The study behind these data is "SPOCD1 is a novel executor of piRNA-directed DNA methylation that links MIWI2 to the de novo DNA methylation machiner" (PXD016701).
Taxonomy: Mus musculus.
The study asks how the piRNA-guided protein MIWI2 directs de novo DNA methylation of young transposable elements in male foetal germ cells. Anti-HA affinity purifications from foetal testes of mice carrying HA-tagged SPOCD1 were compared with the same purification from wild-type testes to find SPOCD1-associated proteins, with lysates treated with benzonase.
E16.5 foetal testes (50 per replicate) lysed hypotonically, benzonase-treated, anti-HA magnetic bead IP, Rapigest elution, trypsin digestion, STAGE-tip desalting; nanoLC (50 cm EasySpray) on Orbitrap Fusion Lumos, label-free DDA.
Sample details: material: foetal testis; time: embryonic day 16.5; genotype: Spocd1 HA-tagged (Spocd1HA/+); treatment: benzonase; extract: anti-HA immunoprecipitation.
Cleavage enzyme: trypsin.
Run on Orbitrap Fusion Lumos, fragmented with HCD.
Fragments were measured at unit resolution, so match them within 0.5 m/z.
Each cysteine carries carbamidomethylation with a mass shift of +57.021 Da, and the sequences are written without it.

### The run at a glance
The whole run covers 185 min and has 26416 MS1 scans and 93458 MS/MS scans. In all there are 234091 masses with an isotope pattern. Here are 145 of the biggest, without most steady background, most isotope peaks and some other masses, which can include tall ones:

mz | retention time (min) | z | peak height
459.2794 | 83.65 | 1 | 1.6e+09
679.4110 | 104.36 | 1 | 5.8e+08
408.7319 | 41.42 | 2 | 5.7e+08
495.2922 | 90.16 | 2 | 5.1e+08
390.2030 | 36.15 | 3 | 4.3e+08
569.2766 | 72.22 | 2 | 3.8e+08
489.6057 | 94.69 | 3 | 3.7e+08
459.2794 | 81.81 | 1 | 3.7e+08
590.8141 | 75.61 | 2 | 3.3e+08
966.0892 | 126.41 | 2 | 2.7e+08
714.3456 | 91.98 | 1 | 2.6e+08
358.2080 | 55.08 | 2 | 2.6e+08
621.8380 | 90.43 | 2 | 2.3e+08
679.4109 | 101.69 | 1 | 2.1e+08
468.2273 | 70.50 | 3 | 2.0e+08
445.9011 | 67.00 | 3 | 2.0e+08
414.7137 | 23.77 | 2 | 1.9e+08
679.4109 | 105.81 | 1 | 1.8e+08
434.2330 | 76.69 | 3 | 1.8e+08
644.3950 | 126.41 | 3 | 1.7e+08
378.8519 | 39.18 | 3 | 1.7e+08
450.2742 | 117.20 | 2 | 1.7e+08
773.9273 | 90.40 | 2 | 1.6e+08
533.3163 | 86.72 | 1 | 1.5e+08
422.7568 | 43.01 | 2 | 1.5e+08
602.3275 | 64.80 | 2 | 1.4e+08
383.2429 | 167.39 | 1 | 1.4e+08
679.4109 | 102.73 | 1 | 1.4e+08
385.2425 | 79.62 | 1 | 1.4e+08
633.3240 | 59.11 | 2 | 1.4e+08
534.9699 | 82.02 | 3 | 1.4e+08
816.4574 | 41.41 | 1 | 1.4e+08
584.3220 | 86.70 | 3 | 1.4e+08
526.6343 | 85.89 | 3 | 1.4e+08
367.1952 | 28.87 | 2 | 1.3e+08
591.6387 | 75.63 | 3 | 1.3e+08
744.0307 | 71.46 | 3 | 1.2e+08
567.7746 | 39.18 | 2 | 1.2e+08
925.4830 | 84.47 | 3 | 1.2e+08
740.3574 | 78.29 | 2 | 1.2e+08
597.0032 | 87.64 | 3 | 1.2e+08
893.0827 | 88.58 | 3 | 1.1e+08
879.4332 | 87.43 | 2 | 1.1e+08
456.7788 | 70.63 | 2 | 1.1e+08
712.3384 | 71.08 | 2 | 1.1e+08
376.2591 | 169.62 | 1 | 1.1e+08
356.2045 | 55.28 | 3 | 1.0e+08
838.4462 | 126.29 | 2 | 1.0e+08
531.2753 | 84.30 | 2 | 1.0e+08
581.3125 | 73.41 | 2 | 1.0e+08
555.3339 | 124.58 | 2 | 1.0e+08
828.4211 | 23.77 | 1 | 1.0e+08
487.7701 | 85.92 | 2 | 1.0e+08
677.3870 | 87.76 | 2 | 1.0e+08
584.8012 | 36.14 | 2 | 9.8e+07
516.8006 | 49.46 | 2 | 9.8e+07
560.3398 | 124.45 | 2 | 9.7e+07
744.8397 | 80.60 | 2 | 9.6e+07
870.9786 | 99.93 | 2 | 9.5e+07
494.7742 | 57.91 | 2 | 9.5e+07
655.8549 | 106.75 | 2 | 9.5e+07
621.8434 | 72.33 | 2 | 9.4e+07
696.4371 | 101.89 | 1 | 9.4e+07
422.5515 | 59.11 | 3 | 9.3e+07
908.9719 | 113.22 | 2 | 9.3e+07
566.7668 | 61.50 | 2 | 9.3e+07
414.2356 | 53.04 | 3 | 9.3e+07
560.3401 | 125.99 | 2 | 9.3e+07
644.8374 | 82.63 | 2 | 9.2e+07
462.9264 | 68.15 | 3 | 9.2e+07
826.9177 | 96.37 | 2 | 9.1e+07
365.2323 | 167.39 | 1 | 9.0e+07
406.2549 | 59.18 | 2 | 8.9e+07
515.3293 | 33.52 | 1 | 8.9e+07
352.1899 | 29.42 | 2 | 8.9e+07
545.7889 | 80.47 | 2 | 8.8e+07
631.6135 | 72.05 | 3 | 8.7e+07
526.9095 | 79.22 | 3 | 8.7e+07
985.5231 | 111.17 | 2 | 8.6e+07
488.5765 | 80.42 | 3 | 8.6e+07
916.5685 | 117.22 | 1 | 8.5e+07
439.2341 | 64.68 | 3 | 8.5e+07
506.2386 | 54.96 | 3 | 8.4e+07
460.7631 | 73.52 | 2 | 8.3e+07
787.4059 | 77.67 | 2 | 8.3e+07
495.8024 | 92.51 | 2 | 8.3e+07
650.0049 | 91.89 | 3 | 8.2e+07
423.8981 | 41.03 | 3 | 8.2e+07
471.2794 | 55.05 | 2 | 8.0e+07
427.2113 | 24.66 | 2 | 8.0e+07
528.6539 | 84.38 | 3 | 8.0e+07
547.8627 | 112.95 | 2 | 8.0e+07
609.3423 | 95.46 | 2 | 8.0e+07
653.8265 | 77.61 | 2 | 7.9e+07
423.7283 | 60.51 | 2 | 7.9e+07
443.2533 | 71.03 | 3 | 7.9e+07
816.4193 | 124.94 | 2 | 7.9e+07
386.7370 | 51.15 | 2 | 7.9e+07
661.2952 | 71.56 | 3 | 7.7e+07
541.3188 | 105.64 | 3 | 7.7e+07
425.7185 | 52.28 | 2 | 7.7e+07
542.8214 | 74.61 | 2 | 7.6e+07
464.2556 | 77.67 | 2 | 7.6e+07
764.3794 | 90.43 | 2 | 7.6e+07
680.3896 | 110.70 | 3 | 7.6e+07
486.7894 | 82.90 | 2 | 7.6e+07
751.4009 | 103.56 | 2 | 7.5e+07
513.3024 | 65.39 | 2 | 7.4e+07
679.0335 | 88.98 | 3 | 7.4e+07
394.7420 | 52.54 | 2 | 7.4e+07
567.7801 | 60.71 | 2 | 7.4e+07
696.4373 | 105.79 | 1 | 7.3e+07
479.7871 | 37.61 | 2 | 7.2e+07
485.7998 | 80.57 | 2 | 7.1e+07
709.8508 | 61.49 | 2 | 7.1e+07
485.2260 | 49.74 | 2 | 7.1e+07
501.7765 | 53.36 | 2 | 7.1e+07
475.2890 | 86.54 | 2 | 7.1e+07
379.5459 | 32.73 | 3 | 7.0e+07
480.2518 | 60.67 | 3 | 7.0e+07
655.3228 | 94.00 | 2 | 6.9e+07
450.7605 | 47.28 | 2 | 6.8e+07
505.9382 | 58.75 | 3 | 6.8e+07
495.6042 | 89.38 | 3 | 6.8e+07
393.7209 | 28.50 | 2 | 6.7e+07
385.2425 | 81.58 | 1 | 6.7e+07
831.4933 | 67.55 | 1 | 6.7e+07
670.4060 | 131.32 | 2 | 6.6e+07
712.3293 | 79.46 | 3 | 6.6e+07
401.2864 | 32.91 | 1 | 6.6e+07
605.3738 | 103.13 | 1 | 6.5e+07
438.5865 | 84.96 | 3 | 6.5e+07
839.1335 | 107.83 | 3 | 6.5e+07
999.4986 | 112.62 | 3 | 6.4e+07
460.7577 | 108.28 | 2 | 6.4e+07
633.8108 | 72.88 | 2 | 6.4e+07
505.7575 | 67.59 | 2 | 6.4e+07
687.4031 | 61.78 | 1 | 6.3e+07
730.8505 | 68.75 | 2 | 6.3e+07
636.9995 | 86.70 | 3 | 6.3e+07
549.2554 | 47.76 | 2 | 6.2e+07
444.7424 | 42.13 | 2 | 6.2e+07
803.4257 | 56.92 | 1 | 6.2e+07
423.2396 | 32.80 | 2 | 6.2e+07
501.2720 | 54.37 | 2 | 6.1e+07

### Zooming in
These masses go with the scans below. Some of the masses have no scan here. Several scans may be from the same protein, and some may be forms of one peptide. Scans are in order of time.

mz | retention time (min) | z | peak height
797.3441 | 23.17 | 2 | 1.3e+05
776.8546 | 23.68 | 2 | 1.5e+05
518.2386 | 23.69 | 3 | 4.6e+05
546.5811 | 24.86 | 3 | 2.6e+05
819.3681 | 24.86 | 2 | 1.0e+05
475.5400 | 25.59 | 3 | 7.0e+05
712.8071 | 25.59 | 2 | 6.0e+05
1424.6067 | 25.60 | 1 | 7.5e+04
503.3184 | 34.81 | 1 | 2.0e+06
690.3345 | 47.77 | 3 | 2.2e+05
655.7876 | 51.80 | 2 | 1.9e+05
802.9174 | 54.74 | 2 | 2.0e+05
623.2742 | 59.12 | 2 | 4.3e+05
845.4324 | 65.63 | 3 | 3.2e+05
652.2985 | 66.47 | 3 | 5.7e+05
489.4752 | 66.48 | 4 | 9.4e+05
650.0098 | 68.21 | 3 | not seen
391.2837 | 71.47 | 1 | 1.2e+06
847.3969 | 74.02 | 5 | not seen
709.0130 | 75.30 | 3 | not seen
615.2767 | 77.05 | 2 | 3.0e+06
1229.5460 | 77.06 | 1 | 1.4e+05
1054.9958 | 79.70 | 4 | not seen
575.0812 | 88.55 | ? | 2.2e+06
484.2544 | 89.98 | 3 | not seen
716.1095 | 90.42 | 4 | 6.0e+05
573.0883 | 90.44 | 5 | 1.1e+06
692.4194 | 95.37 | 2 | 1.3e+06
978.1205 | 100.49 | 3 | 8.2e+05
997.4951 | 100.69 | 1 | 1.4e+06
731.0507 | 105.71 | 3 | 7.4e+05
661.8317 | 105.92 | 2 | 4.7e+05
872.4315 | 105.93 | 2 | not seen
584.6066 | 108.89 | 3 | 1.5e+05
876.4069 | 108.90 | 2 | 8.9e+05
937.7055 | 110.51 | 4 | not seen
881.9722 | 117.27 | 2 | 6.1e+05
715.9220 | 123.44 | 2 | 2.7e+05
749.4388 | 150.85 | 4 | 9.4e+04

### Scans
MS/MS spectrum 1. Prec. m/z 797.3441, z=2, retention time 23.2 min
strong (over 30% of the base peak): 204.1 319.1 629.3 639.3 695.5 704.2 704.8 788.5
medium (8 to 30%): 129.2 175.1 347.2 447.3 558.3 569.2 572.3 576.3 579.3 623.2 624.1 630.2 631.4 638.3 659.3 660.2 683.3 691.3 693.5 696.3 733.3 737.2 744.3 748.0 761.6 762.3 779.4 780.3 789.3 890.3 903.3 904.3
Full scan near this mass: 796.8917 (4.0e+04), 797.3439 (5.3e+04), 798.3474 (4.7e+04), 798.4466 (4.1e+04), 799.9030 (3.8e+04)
Proposed sequence: ADCGQGDKADEKDGK
Match probability: 99%
Ions assigned: 129.2 y1-H2O; 204.1 y2; 319.1 y3; 347.2 b3; 447.3 y4; 558.3 y5-H2O; 572.3 b6-NH3; 576.3 y5; 638.3 b12++; 691.3 y6; 704.2 b7; 744.3 y7-H2O; 762.3 y7; 788.5 parent-H2O++; 890.3 y8; 903.3 b9; 904.3 b9 iso1

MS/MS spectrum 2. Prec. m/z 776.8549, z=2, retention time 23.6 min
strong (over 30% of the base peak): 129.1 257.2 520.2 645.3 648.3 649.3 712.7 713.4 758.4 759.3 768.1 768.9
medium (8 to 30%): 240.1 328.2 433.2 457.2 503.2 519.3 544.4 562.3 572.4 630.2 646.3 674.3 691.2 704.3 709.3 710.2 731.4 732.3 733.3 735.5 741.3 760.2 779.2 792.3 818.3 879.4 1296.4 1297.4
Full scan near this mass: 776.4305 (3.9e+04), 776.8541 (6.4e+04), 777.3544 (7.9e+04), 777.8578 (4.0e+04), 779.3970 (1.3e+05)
Proposed sequence: KKAEGCSTEEGSGGR
Match probability: 99%
Ions assigned: 240.1 b2-NH3; 257.2 b2; 328.2 b3; 433.2 y5; 457.2 b4; 520.2 y10++; 562.3 y6; 674.3 b6; 691.2 y7; 712.7 y14++; 768.1 parent-H2O++; 792.3 y8; 879.4 y9; 1296.4 y13; 1297.4 y13 iso1

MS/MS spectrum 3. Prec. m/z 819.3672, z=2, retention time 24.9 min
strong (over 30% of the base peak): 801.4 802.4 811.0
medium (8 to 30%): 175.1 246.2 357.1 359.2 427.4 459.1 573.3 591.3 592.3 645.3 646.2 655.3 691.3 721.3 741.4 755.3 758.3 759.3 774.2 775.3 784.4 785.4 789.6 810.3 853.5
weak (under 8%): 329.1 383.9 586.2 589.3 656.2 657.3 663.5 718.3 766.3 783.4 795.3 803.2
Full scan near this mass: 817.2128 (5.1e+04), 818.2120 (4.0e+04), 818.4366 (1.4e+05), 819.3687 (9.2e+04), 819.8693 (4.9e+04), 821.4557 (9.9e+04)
Proposed sequence: KAEGCSTEEGSGGRGR
Match probability: 90%
Ions assigned: 175.1 y1; 329.1 b3; 589.3 y6; 646.2 y7; 655.3 y13++; 755.3 y15++; 758.3 y8-NH3; 810.3 parent-H2O++

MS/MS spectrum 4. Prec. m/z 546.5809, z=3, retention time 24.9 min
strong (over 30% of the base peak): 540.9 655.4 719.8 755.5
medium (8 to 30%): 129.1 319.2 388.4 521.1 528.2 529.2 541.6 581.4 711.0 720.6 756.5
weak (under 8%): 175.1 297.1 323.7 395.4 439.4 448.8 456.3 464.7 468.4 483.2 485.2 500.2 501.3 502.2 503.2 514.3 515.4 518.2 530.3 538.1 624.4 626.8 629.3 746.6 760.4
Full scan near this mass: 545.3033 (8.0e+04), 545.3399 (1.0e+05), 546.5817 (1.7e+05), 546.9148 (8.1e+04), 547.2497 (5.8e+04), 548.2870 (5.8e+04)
The same neutral mass as scan 3, at another charge and at about the same time. The peaks in common include scan 3's y1, y13++ and y15++.
Proposed sequence: KAEGCSTEEGSGGRGR
Match probability: 99%
Ions assigned: 175.1 y1; 323.7 y7++; 388.4 y3 or y8++; 485.2 y5-NH3; 502.2 y5; 528.2 b5-H2O; 529.2 b5-NH3; 530.3 b5-NH3 iso1; 540.9 parent-H2O+++; 626.8 y12++; 629.3 y7-NH3; 655.4 y13++; 711.0 y14-H2O++; 719.8 y14++; 755.5 y15++

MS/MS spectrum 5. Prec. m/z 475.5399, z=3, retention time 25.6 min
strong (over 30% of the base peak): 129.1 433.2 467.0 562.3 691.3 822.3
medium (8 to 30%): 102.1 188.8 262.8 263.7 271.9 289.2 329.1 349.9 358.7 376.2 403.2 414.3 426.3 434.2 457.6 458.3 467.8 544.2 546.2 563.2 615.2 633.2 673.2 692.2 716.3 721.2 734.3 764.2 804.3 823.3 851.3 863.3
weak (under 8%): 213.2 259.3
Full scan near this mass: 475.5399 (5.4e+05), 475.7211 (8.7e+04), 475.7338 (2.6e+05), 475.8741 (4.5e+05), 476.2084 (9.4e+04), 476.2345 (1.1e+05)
Compared with scan 2, the neutral mass is about 128.10 Da lighter. The peaks in common include that scan's y5, y6 and y7. Shifted by that mass: that scan's b4 to 329.1 (b3 here), b6 to 546.2 (b5 here).
Proposed sequence: KAEGCSTEEGSGGR
Match probability: 99%
Ions assigned: 188.8 y4++; 289.2 y3; 329.1 b3; 358.7 b7-H2O++; 376.2 y4; 433.2 y5; 434.2 y5 iso1; 544.2 y6-H2O; 546.2 b5; 562.3 y6; 563.2 y6 iso1; 615.2 b6-H2O; 633.2 b6; 691.3 y7; 692.2 y7 iso1; 716.3 b7-H2O; 734.3 b7; 863.3 b8

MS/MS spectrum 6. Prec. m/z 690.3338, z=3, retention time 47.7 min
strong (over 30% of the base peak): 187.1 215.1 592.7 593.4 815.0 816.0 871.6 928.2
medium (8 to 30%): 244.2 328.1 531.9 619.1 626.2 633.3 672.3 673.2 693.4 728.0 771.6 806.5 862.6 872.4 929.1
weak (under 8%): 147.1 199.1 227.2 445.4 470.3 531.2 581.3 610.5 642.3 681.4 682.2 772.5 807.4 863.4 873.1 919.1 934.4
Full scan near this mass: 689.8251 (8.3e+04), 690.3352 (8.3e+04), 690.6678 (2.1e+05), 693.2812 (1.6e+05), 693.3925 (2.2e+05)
Proposed sequence: DVLLSSGSRTDEHGNQEPK
Match probability: 99%
Ions assigned: 147.1 y1; 187.1 a2; 215.1 b2; 227.2 y2-NH3; 244.2 y2; 328.1 b3; 581.3 y16+++; 619.1 y17+++; 672.3 y6 or b7; 728.0 y13++ or b14++; 771.6 y14++; 815.0 y15++; 862.6 y16-H2O++; 871.6 y16++; 919.1 y17-H2O++; 928.2 y17++

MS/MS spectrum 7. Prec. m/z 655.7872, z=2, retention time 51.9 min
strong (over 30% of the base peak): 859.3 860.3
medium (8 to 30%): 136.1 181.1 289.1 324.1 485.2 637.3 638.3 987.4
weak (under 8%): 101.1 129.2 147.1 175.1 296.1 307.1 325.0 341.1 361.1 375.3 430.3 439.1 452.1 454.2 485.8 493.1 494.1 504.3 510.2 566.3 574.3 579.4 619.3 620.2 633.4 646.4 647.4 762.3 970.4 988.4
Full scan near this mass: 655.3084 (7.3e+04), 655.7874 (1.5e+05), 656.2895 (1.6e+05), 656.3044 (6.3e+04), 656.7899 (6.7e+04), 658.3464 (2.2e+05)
Proposed sequence: YCQPEEEVTR
Match probability: 99%
Ions assigned: 175.1 y1; 296.1 a2; 307.1 b2-NH3; 324.1 b2; 375.3 y3; 430.3 y7++; 452.1 b3; 485.2 y8-H2O++; 504.3 y4; 574.3 y9++; 633.4 y5; 762.3 y6; 859.3 y7; 860.3 y7 iso1; 970.4 y8-NH3; 987.4 y8; 988.4 y8 iso1

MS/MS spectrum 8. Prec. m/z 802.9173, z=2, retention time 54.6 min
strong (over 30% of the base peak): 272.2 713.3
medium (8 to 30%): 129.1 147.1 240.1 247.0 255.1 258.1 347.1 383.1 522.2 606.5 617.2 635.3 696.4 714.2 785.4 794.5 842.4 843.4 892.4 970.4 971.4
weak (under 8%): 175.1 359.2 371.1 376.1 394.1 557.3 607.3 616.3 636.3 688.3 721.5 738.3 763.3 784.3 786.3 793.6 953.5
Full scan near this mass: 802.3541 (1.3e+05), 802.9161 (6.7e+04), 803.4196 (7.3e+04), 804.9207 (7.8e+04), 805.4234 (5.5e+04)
Proposed sequence: YTEKLQEPPASSVR
Match probability: 99%
Ions assigned: 175.1 y1; 247.0 b2-H2O; 376.1 b3-H2O; 394.1 b3; 522.2 b4; 606.5 y11++; 616.3 y6; 617.2 b5-H2O; 635.3 b5; 636.3 b5 iso1; 696.4 y7-NH3; 713.3 y7; 714.2 y7 iso1; 721.5 y13++; 763.3 b6; 842.4 y8; 843.4 y8 iso1; 892.4 b7; 953.5 y9-NH3; 970.4 y9

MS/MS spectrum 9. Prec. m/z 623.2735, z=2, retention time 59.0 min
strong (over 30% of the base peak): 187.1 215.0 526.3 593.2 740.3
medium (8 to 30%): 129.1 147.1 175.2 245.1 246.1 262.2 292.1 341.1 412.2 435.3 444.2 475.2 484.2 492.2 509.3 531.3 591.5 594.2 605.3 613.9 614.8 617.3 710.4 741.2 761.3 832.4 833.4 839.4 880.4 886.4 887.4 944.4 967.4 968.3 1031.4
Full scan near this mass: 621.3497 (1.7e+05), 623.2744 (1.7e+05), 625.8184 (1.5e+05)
Proposed sequence: DVSGM(+15.99)FTTESR
Match probability: 99%
Ions assigned: 175.2 y1; 187.1 a2; 215.0 b2; 245.1 y2-NH3; 262.2 y2; 341.1 b4-H2O; 444.2 y7++; 475.2 y4-NH3; 492.2 y4; 593.2 y5; 594.2 y5 iso1; 740.3 y6; 741.2 y6 iso1; 887.4 y7; 944.4 y8; 1031.4 y9

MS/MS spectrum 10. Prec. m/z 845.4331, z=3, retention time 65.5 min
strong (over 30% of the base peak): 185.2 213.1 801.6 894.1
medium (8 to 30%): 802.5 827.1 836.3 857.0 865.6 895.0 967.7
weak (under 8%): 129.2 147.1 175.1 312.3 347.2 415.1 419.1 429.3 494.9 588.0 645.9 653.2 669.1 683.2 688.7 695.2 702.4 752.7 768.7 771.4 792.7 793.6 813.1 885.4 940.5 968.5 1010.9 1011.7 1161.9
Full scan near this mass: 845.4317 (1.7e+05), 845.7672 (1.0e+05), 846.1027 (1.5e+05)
Proposed sequence: VLVDSSFGQPTTQGEVRKEEATR
Match probability: 99%
Ions assigned: 175.1 y1; 185.2 a2; 213.1 b2; 312.3 b3; 347.2 y3; 494.9 y8++; 588.0 y10++; 702.4 y12++; 752.7 y13++; 801.6 y14++; 865.6 y15++; 894.1 y16++; 967.7 y17++; 1010.9 y18++

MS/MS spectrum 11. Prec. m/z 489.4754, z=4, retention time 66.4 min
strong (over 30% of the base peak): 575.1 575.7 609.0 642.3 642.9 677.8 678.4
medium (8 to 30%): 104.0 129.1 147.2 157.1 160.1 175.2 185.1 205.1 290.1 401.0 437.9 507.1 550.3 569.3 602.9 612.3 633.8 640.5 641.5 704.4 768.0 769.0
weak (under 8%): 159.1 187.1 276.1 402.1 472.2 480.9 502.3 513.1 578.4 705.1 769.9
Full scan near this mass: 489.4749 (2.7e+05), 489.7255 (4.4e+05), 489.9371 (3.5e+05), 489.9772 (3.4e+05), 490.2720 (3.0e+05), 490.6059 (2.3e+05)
Proposed sequence: MTGEEKEFEAIERDDR
Match probability: 99%
Ions assigned: 104.0 imm. M; 157.1 y1-H2O; 175.2 y1; 205.1 a2; 290.1 y2 or b3; 437.9 y7++; 502.3 y8++; 513.1 y12+++; 575.1 y14+++; 575.7 y9++; 609.0 y15+++; 633.8 b11++; 640.5 y10++; 704.4 y11++; 769.0 y12++

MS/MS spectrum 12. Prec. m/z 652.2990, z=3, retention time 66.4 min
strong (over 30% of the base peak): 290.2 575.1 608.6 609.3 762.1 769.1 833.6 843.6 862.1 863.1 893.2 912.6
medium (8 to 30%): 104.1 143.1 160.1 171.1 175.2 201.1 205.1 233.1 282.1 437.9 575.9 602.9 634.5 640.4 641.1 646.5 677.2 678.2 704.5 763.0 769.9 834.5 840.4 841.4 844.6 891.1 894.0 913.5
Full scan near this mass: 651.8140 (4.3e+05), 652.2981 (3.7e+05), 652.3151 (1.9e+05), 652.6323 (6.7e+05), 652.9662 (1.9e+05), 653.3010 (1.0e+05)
Same neutral mass as scan 11, in a different charge state and at about the same time. Recurring here: that scan's y1, y7++, y10++, y11++, y12++, y14+++ and y15+++.
Proposed sequence: MTGEEKEFEAIERDDR
Match probability: 99%
Ions assigned: 104.1 imm. M; 175.2 y1; 205.1 a2; 233.1 b2; 290.2 y2 or b3; 437.9 y7++; 575.1 y14+++; 608.6 y15+++; 640.4 y10++; 646.5 parent-H2O+++; 704.5 y11++; 769.1 y12++; 833.6 y13++ or b14++; 862.1 y14++; 891.1 b15++; 912.6 y15++

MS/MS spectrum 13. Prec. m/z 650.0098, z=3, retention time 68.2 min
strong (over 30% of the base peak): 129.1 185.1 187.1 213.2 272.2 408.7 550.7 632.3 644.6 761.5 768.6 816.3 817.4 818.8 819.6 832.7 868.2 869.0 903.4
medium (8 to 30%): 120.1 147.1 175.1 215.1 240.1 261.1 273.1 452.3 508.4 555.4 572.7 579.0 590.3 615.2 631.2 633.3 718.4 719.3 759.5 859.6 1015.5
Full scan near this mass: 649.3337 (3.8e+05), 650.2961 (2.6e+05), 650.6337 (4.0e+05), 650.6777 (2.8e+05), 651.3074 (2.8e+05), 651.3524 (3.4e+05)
Against scan 10, this peptide measures about 586.27 Da lighter. Shared peaks include scan 10's b2. Moved by the same mass, divided by the ion's charge: that scan's y14++ to 508.4 (y9++ here), y15++ to 572.7 (y10++ here).
Proposed sequence: VLVDSSFGQPTTQGEVRK
Match probability: 90%
Ions assigned: 120.1 imm. F; 129.1 y1-H2O; 147.1 y1; 185.1 a2; 213.2 b2; 508.4 y9++; 572.7 y10++; 761.5 y14++; 818.8 y15++; 859.6 y16-H2O++; 868.2 y16++; 1015.5 y9

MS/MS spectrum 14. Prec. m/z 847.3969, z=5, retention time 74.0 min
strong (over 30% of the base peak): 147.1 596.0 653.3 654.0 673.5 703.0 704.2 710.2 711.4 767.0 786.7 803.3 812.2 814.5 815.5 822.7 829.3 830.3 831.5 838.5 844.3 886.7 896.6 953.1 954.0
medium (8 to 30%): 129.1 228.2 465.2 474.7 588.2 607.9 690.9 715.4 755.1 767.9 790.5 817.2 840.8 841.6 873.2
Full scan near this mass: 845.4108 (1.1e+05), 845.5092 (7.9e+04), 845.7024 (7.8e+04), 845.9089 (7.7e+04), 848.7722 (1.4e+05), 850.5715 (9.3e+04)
Proposed sequence: VDLHTSGEHSELVQEENLSPGTQTPSNDKTSM(+15.99)LQEYSK selected as M+1
Match probability: 40%
Competing matches: VDLHTSGEHSELVQEENLSP(+15.99)GTQTPSNDKTSMLQEYSK selected as M+1 40%
Ions assigned under the best match: 147.1 y1; 465.2 b4; 653.3 b6 or b12++; 654.0 y5; 703.0 b13++; 710.2 b7; 767.0 y6 or b14++; 873.2 y15++; 953.1 b17++

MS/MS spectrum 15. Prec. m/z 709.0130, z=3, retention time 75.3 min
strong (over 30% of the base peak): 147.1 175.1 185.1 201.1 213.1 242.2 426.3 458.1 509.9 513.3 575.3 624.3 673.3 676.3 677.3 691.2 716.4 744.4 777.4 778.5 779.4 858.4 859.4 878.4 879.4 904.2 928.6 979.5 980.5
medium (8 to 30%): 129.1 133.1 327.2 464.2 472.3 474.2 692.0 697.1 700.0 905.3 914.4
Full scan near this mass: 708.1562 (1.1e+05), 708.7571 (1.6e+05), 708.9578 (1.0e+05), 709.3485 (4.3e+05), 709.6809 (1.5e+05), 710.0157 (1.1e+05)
Proposed sequence: RVGLSCANCQTTTTTLWR
Match probability: 99%
Ions assigned: 129.1 a1; 175.1 y1; 426.3 b4; 474.2 y3; 509.9 b9++; 513.3 b5; 575.3 y4; 624.3 b11++; 673.3 b6; 676.3 y5; 691.2 y11++; 744.4 b7; 777.4 y6; 778.5 y6 iso1; 858.4 b8; 859.4 b8 iso1; 878.4 y7; 879.4 y7 iso1; 979.5 y8; 980.5 y8 iso1

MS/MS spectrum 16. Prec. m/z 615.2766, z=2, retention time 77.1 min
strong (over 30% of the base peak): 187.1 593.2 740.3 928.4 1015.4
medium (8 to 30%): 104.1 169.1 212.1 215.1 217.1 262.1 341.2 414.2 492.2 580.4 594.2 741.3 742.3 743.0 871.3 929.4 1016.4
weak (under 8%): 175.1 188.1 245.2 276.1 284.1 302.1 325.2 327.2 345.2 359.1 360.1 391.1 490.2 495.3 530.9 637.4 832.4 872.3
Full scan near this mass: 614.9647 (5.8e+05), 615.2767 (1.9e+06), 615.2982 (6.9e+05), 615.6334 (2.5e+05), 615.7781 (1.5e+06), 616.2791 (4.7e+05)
Against scan 9, the neutral mass is about 15.99 Da lighter. Shared peaks include that scan's b2, y1, y2, y4, y5 and y6. Shifted by that mass: that scan's y7 to 871.3, y8 to 928.4, y9 to 1015.4.
Proposed sequence: DVSGMFTTESR
Match probability: 99%
Ions assigned: 104.1 imm. M; 175.1 y1; 187.1 a2; 215.1 b2; 245.2 y2-NH3; 262.1 y2; 284.1 b3-H2O; 302.1 b3; 341.2 b4-H2O; 359.1 b4; 391.1 y3; 490.2 b5; 492.2 y4; 593.2 y5; 594.2 y5 iso1; 637.4 b6; 740.3 y6; 741.3 y6 iso1; 871.3 y7; 872.3 y7 iso1; 928.4 y8; 929.4 y8 iso1; 1015.4 y9; 1016.4 y9 iso1

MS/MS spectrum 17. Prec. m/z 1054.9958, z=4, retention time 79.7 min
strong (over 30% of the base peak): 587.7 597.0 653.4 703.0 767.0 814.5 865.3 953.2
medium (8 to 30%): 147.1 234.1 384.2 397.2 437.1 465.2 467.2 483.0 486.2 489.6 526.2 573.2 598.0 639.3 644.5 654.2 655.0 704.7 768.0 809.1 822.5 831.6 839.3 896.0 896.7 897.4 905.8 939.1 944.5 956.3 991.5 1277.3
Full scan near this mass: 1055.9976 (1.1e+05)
Proposed sequence: VDLHTSGEHSELVQEENLSPGTQTPSNDKTSMLQEYSK selected as M+1
Match probability: 85%
Ions assigned: 147.1 y1; 234.1 y2; 384.2 y6++; 397.2 y3; 465.2 b4; 526.2 y4; 597.0 b11++; 653.4 b12++ or b6; 654.2 y5; 703.0 b13++; 704.7 y19+++; 767.0 b14++; 814.5 y14++; 831.6 b15++; 839.3 b8; 865.3 y15++; 896.0 b16++ or b25+++; 953.2 b17++

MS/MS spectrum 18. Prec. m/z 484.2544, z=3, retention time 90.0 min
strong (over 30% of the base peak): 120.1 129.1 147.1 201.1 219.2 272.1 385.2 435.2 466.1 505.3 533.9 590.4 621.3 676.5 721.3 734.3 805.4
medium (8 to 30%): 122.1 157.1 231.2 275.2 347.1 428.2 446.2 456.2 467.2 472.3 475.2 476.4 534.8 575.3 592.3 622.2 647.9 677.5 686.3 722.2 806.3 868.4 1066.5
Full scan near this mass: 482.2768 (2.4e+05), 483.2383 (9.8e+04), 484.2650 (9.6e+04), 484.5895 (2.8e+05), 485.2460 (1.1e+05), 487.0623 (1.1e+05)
Proposed sequence: VGDIGGFAIWCKK
Match probability: 99%
Ions assigned: 120.1 imm. F; 129.1 a2 or y1-H2O; 147.1 y1; 157.1 b2; 272.1 b3; 275.2 y2; 385.2 b4; 435.2 y3; 505.3 y8++; 533.9 y9++; 590.4 y10++; 621.3 y4; 622.2 y4 iso1; 647.9 y11++; 676.5 y12++; 734.3 y5; 805.4 y6; 806.3 y6 iso1; 1066.5 y9

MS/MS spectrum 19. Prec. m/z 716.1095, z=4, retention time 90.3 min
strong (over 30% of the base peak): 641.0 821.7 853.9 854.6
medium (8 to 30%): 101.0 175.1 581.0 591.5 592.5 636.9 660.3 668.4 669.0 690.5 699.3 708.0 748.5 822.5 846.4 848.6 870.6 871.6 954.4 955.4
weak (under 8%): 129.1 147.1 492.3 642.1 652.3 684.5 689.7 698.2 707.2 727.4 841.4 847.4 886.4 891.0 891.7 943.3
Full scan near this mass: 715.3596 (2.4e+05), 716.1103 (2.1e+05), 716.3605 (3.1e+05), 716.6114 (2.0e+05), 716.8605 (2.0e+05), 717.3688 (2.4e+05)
Proposed sequence: SSQPPADRDPAPFKADPTHWCLLVR
Match probability: 99%
Ions assigned: 147.1 a2; 175.1 y1 or b2; 492.3 y7++; 581.0 y14+++; 591.5 y9++; 636.9 y16+++; 660.3 y5; 727.4 y18+++; 748.5 y12++; 821.7 y21+++ or y13++; 841.4 b16++; 846.4 y6; 853.9 y22+++; 870.6 y14++; 954.4 b9 or y16++

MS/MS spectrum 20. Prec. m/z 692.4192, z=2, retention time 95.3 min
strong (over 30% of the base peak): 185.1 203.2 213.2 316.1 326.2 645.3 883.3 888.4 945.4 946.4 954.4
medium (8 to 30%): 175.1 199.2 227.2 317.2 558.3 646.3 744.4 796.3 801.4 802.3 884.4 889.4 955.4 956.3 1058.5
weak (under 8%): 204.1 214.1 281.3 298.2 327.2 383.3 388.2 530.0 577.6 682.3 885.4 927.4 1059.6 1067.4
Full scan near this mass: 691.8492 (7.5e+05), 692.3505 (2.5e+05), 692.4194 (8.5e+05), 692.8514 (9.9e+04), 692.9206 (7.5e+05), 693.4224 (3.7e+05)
Proposed sequence: VIIIGSGVSGLAAAR
Match probability: 99%
Ions assigned: 175.1 y1; 185.1 a2; 213.2 b2; 298.2 a3; 317.2 y3; 326.2 b3; 388.2 y4; 530.0 y12++; 558.3 y6; 645.3 y7; 646.3 y7 iso1; 744.4 y8; 801.4 y9; 802.3 y9 iso1; 883.3 b10; 884.4 b10 iso1; 888.4 y10; 889.4 y10 iso1; 927.4 y11-H2O; 945.4 y11; 946.4 y11 iso1; 1058.5 y12; 1059.6 y12 iso1

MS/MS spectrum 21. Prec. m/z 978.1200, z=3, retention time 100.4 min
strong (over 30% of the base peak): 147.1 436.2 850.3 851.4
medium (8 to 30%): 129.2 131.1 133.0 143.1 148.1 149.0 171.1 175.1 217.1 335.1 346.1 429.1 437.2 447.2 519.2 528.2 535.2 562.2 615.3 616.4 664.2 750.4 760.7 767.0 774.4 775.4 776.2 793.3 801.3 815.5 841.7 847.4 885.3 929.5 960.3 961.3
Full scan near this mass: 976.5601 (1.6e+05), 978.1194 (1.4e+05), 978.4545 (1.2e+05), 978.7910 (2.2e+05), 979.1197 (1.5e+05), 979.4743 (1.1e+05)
Proposed sequence: SEETVSGLKGYVAAGTCLMQGEEVTCR
Match probability: 90%
Ions assigned: 175.1 y1; 217.1 b2; 335.1 y2; 346.1 b3; 429.1 b4-H2O; 436.2 y3; 437.2 y3 iso1; 447.2 b4; 528.2 b5-H2O; 535.2 y4; 615.3 b6-H2O; 664.2 y5; 767.0 b16-H2O++; 775.4 a8 or y6-H2O; 793.3 y6; 841.7 y15++; 850.3 y7; 851.4 y7 iso1

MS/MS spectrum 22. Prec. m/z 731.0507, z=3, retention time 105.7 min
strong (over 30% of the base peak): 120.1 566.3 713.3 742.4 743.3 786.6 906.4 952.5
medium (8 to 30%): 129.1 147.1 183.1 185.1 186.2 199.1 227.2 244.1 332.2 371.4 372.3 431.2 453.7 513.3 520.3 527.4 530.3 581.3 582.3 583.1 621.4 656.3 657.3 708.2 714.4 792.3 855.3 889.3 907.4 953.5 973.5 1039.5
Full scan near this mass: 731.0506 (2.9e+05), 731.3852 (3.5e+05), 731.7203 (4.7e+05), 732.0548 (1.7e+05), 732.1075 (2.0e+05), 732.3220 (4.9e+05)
Proposed sequence: NADKSYLNFVSPLPDVVGQK
Match probability: 99%
Ions assigned: 120.1 imm. F; 129.1 y1-H2O or y2-H2O++; 147.1 y1; 186.2 b2; 332.2 y3; 431.2 y4; 453.7 b8++; 513.3 y5-NH3; 520.3 y10++; 527.4 b9++; 530.3 y5; 742.4 y7; 743.3 y7 iso1; 792.3 b7; 855.3 y8; 889.3 b8-NH3; 906.4 b8; 907.4 b8 iso1; 952.5 y9; 953.5 y9 iso1; 1039.5 y10

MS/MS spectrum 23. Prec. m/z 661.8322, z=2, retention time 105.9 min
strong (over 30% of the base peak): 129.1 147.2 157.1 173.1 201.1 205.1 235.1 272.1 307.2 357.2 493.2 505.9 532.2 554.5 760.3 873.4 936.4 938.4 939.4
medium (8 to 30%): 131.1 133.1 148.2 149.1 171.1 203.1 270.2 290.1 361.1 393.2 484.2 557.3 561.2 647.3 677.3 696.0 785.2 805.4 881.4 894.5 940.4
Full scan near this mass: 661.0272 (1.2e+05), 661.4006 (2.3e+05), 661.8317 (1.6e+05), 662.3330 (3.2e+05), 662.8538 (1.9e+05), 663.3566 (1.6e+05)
Relative to scan 18, this peptide measures about 128.09 Da lighter. The peaks in common include scan 18's b2, b3 and y1. Shifted by that mass: scan 18's y3 to 307.2 (y2 here), y4 to 493.2 (y3 here), y6 to 677.3 (y5 here), y9 to 938.4 (y8 here).
Proposed sequence: VGDIGGFAIWCK
Match probability: 99%
Ions assigned: 129.1 a2 or y1-H2O; 147.2 y1; 157.1 b2; 272.1 b3; 290.1 y2-NH3; 307.2 y2; 357.2 a4; 493.2 y3; 677.3 y5; 881.4 y7; 938.4 y8; 939.4 y8 iso1

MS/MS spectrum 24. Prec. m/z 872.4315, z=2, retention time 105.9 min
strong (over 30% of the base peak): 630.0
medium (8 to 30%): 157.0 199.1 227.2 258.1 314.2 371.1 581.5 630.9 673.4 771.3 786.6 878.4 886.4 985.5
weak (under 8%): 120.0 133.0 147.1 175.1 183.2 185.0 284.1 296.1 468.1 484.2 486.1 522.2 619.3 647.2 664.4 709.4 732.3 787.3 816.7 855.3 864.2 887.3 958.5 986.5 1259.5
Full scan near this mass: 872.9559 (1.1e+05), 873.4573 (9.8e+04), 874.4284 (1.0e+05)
Proposed sequence: ATPESPPADLQDFLSR
Match probability: 90%
Ions assigned: 120.0 imm. F; 157.0 y1-H2O; 175.1 y1; 371.1 a4; 468.1 b5-H2O; 486.1 b5; 522.2 y4; 581.5 y10++; 619.3 y5-H2O; 630.0 y11++; 664.4 y12-H2O++; 673.4 y12++; 786.6 y14++; 878.4 y7

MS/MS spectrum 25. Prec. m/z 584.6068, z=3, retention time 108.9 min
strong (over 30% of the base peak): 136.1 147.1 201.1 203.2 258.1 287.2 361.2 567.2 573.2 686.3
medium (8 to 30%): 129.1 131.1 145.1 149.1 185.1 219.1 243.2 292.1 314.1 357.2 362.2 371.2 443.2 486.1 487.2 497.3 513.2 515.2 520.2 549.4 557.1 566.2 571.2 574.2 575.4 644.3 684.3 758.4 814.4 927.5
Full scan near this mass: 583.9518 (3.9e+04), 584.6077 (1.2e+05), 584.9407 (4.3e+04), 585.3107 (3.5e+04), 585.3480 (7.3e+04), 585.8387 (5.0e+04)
Proposed sequence: ENGTMEIYQLPDWR
Match probability: 90%
Ions assigned: 136.1 imm. Y; 287.2 y4++; 361.2 y2; 362.2 y2 iso1; 515.2 b5-H2O; 573.2 y4; 574.2 y4 iso1; 644.3 b6-H2O; 686.3 y5; 814.4 y6

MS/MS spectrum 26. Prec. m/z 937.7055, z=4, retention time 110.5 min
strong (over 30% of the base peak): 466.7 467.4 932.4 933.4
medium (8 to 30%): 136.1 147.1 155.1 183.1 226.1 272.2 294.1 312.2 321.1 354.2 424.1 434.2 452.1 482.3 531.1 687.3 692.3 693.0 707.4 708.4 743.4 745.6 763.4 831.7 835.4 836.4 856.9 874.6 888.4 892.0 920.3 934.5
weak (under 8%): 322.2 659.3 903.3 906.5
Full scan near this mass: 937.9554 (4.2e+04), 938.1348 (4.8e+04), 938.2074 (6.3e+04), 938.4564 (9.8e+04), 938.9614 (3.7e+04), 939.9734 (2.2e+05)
Proposed sequence: GSYSYVAAGSSGNDYDLM(+15.99)AQPITPGPSIPGAPQPIPR
Match probability: 60%
Ions assigned: 136.1 imm. Y; 272.2 y2; 354.2 y6++; 466.7 y9++; 482.3 y4; 707.4 y6; 835.4 y8; 836.4 y8 iso1; 932.4 y9

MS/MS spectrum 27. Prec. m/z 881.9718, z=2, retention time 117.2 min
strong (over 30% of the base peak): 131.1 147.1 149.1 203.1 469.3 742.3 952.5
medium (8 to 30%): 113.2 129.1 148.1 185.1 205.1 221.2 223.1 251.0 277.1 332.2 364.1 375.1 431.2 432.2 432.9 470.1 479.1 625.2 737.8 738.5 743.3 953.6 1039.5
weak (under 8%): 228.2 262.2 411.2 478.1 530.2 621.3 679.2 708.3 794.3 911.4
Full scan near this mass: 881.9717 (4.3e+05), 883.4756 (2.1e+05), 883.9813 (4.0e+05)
Compared with scan 22, this peptide measures about 428.20 Da lighter. Recurring here: scan 22's y1, y3, y4, y5, y7, y9 and y10. Shifted by that mass: that scan's b7 to 364.1 (b3 here), b8 to 478.1 (b4 here).
Proposed sequence: SYLNFVSPLPDVVGQK
Match probability: 99%
Ions assigned: 129.1 y1-H2O; 147.1 y1; 223.1 a2; 251.0 b2; 332.2 y3; 364.1 b3; 431.2 y4; 478.1 b4; 530.2 y5; 625.2 b5; 742.3 y7; 743.3 y7 iso1; 794.3 b7-NH3; 952.5 y9; 953.6 y9 iso1; 1039.5 y10

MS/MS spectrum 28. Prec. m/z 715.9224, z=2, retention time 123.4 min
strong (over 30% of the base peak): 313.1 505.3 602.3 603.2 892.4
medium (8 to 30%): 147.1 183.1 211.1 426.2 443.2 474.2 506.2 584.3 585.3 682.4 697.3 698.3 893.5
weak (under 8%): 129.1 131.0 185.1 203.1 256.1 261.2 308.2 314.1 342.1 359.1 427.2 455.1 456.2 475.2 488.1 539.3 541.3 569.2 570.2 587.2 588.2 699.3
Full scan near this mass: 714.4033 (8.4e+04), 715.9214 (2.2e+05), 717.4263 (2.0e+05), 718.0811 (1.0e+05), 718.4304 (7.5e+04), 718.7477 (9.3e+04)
Proposed sequence: (+42.01)-AAAGLLPLPAAPQAK
Match probability: 99%
Ions assigned: 129.1 y1-H2O; 147.1 y1; 185.1 b2; 256.1 b3; 313.1 b4; 426.2 b5; 427.2 b5 iso1; 443.2 y4; 539.3 b6; 585.3 y6; 682.4 y7; 892.4 y9; 893.5 y9 iso1

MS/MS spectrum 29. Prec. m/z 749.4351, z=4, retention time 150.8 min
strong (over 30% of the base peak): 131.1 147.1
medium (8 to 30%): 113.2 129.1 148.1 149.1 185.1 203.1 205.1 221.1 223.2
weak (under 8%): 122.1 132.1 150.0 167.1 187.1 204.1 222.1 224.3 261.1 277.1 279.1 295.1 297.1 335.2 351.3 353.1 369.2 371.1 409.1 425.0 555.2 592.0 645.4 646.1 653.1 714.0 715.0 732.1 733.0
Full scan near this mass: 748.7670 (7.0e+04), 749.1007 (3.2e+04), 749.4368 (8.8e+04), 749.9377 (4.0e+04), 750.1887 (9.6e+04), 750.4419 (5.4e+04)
Proposed sequence: unassigned

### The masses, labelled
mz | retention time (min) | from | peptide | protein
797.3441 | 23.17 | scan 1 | ADCGQGDKADEKDGK | Thumpd3
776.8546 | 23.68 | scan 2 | KKAEGCSTEEGSGGR | Cpsf1
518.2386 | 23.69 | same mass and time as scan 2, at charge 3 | KKAEGCSTEEGSGGR | Cpsf1
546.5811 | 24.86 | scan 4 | KAEGCSTEEGSGGRGR | Cpsf1
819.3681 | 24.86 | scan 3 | KAEGCSTEEGSGGRGR | Cpsf1
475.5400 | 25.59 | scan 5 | KAEGCSTEEGSGGR | Cpsf1
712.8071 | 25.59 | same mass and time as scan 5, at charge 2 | KAEGCSTEEGSGGR | Cpsf1
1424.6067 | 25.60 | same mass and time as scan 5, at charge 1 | KAEGCSTEEGSGGR | Cpsf1
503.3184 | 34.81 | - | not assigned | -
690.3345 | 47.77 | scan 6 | DVLLSSGSRTDEHGNQEPK | Znf281
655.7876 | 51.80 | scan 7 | YCQPEEEVTR | Dnajc14
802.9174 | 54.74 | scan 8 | YTEKLQEPPASSVR | Cpsf1
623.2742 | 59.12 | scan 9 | DVSGM(+15.99)FTTESR | Cpsf1
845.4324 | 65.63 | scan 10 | VLVDSSFGQPTTQGEVRKEEATR | Cpsf1
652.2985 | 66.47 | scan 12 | MTGEEKEFEAIERDDR | Cpsf1
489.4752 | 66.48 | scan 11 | MTGEEKEFEAIERDDR | Cpsf1
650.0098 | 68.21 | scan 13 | VLVDSSFGQPTTQGEVRK | Cpsf1
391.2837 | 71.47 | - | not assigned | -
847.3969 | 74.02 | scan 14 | VDLHTSGEHSELVQEENLSPGTQTPSNDKTSM(+15.99)LQEYSK selected as M+1 (only a guess) | Znf281, if the peptide is right
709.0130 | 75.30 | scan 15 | RVGLSCANCQTTTTTLWR | Gata4
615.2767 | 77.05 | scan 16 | DVSGMFTTESR | Cpsf1
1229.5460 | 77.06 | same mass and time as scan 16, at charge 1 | DVSGMFTTESR | Cpsf1
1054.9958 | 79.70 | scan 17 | VDLHTSGEHSELVQEENLSPGTQTPSNDKTSMLQEYSK selected as M+1 | Znf281
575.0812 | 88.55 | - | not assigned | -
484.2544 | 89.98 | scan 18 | VGDIGGFAIWCKK | Mvb12a
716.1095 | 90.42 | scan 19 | SSQPPADRDPAPFKADPTHWCLLVR | Cpsf1
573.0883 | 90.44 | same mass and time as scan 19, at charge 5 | SSQPPADRDPAPFKADPTHWCLLVR | Cpsf1
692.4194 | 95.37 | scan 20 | VIIIGSGVSGLAAAR | Kdm1a
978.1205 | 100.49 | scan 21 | SEETVSGLKGYVAAGTCLMQGEEVTCR | Cpsf1
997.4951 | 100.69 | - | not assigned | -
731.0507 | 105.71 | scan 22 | NADKSYLNFVSPLPDVVGQK | Znf281
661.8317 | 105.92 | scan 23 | VGDIGGFAIWCK | Mvb12a
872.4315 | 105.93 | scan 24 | ATPESPPADLQDFLSR | Dnajc14
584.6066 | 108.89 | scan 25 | ENGTMEIYQLPDWR | Cpsf1
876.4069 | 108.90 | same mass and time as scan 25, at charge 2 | ENGTMEIYQLPDWR | Cpsf1
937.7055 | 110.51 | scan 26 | GSYSYVAAGSSGNDYDLM(+15.99)AQPITPGPSIPGAPQPIPR (uncertain) | Kdm1a, if the peptide is right
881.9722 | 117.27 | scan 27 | SYLNFVSPLPDVVGQK | Znf281
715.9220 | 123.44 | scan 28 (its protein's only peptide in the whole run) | (+42.01)-AAAGLLPLPAAPQAK | Znf250 (rests on one peptide)
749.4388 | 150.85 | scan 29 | not assigned | -

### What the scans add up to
- Scans 2, 3, 4, 5, 8, 9, 10, 11, 12, 13, 16, 19, 21 and 25: 11 peptides of Cleavage and polyadenylation specificity factor subunit 1 (Cpsf1, Q9EPU4). These scans cover residues 396-409, 701-711, 763-801, 815-837, 909-925, 1048-1063 and 1108-1134 of its 1441 residues.
- Scans 6, 17, 22 and 27: 4 peptides of Zinc finger protein 281 (Znf281, Q99LI5). These scans cover residues 193-211, 471-490 and 630-667 of its 893 residues. Scan 14 may belong here too.
- Scans 7 and 24: 2 peptides of DnaJ homolog subfamily C member 14 (Dnajc14, Q921R4). These scans cover residues 422-431 and 635-650 of its 703 residues.
- Scans 18 and 23: 2 peptides of Multivesicular body subunit 12A (Mvb12a, Q78HU3). These scans cover residues 135-147 of its 271 residues.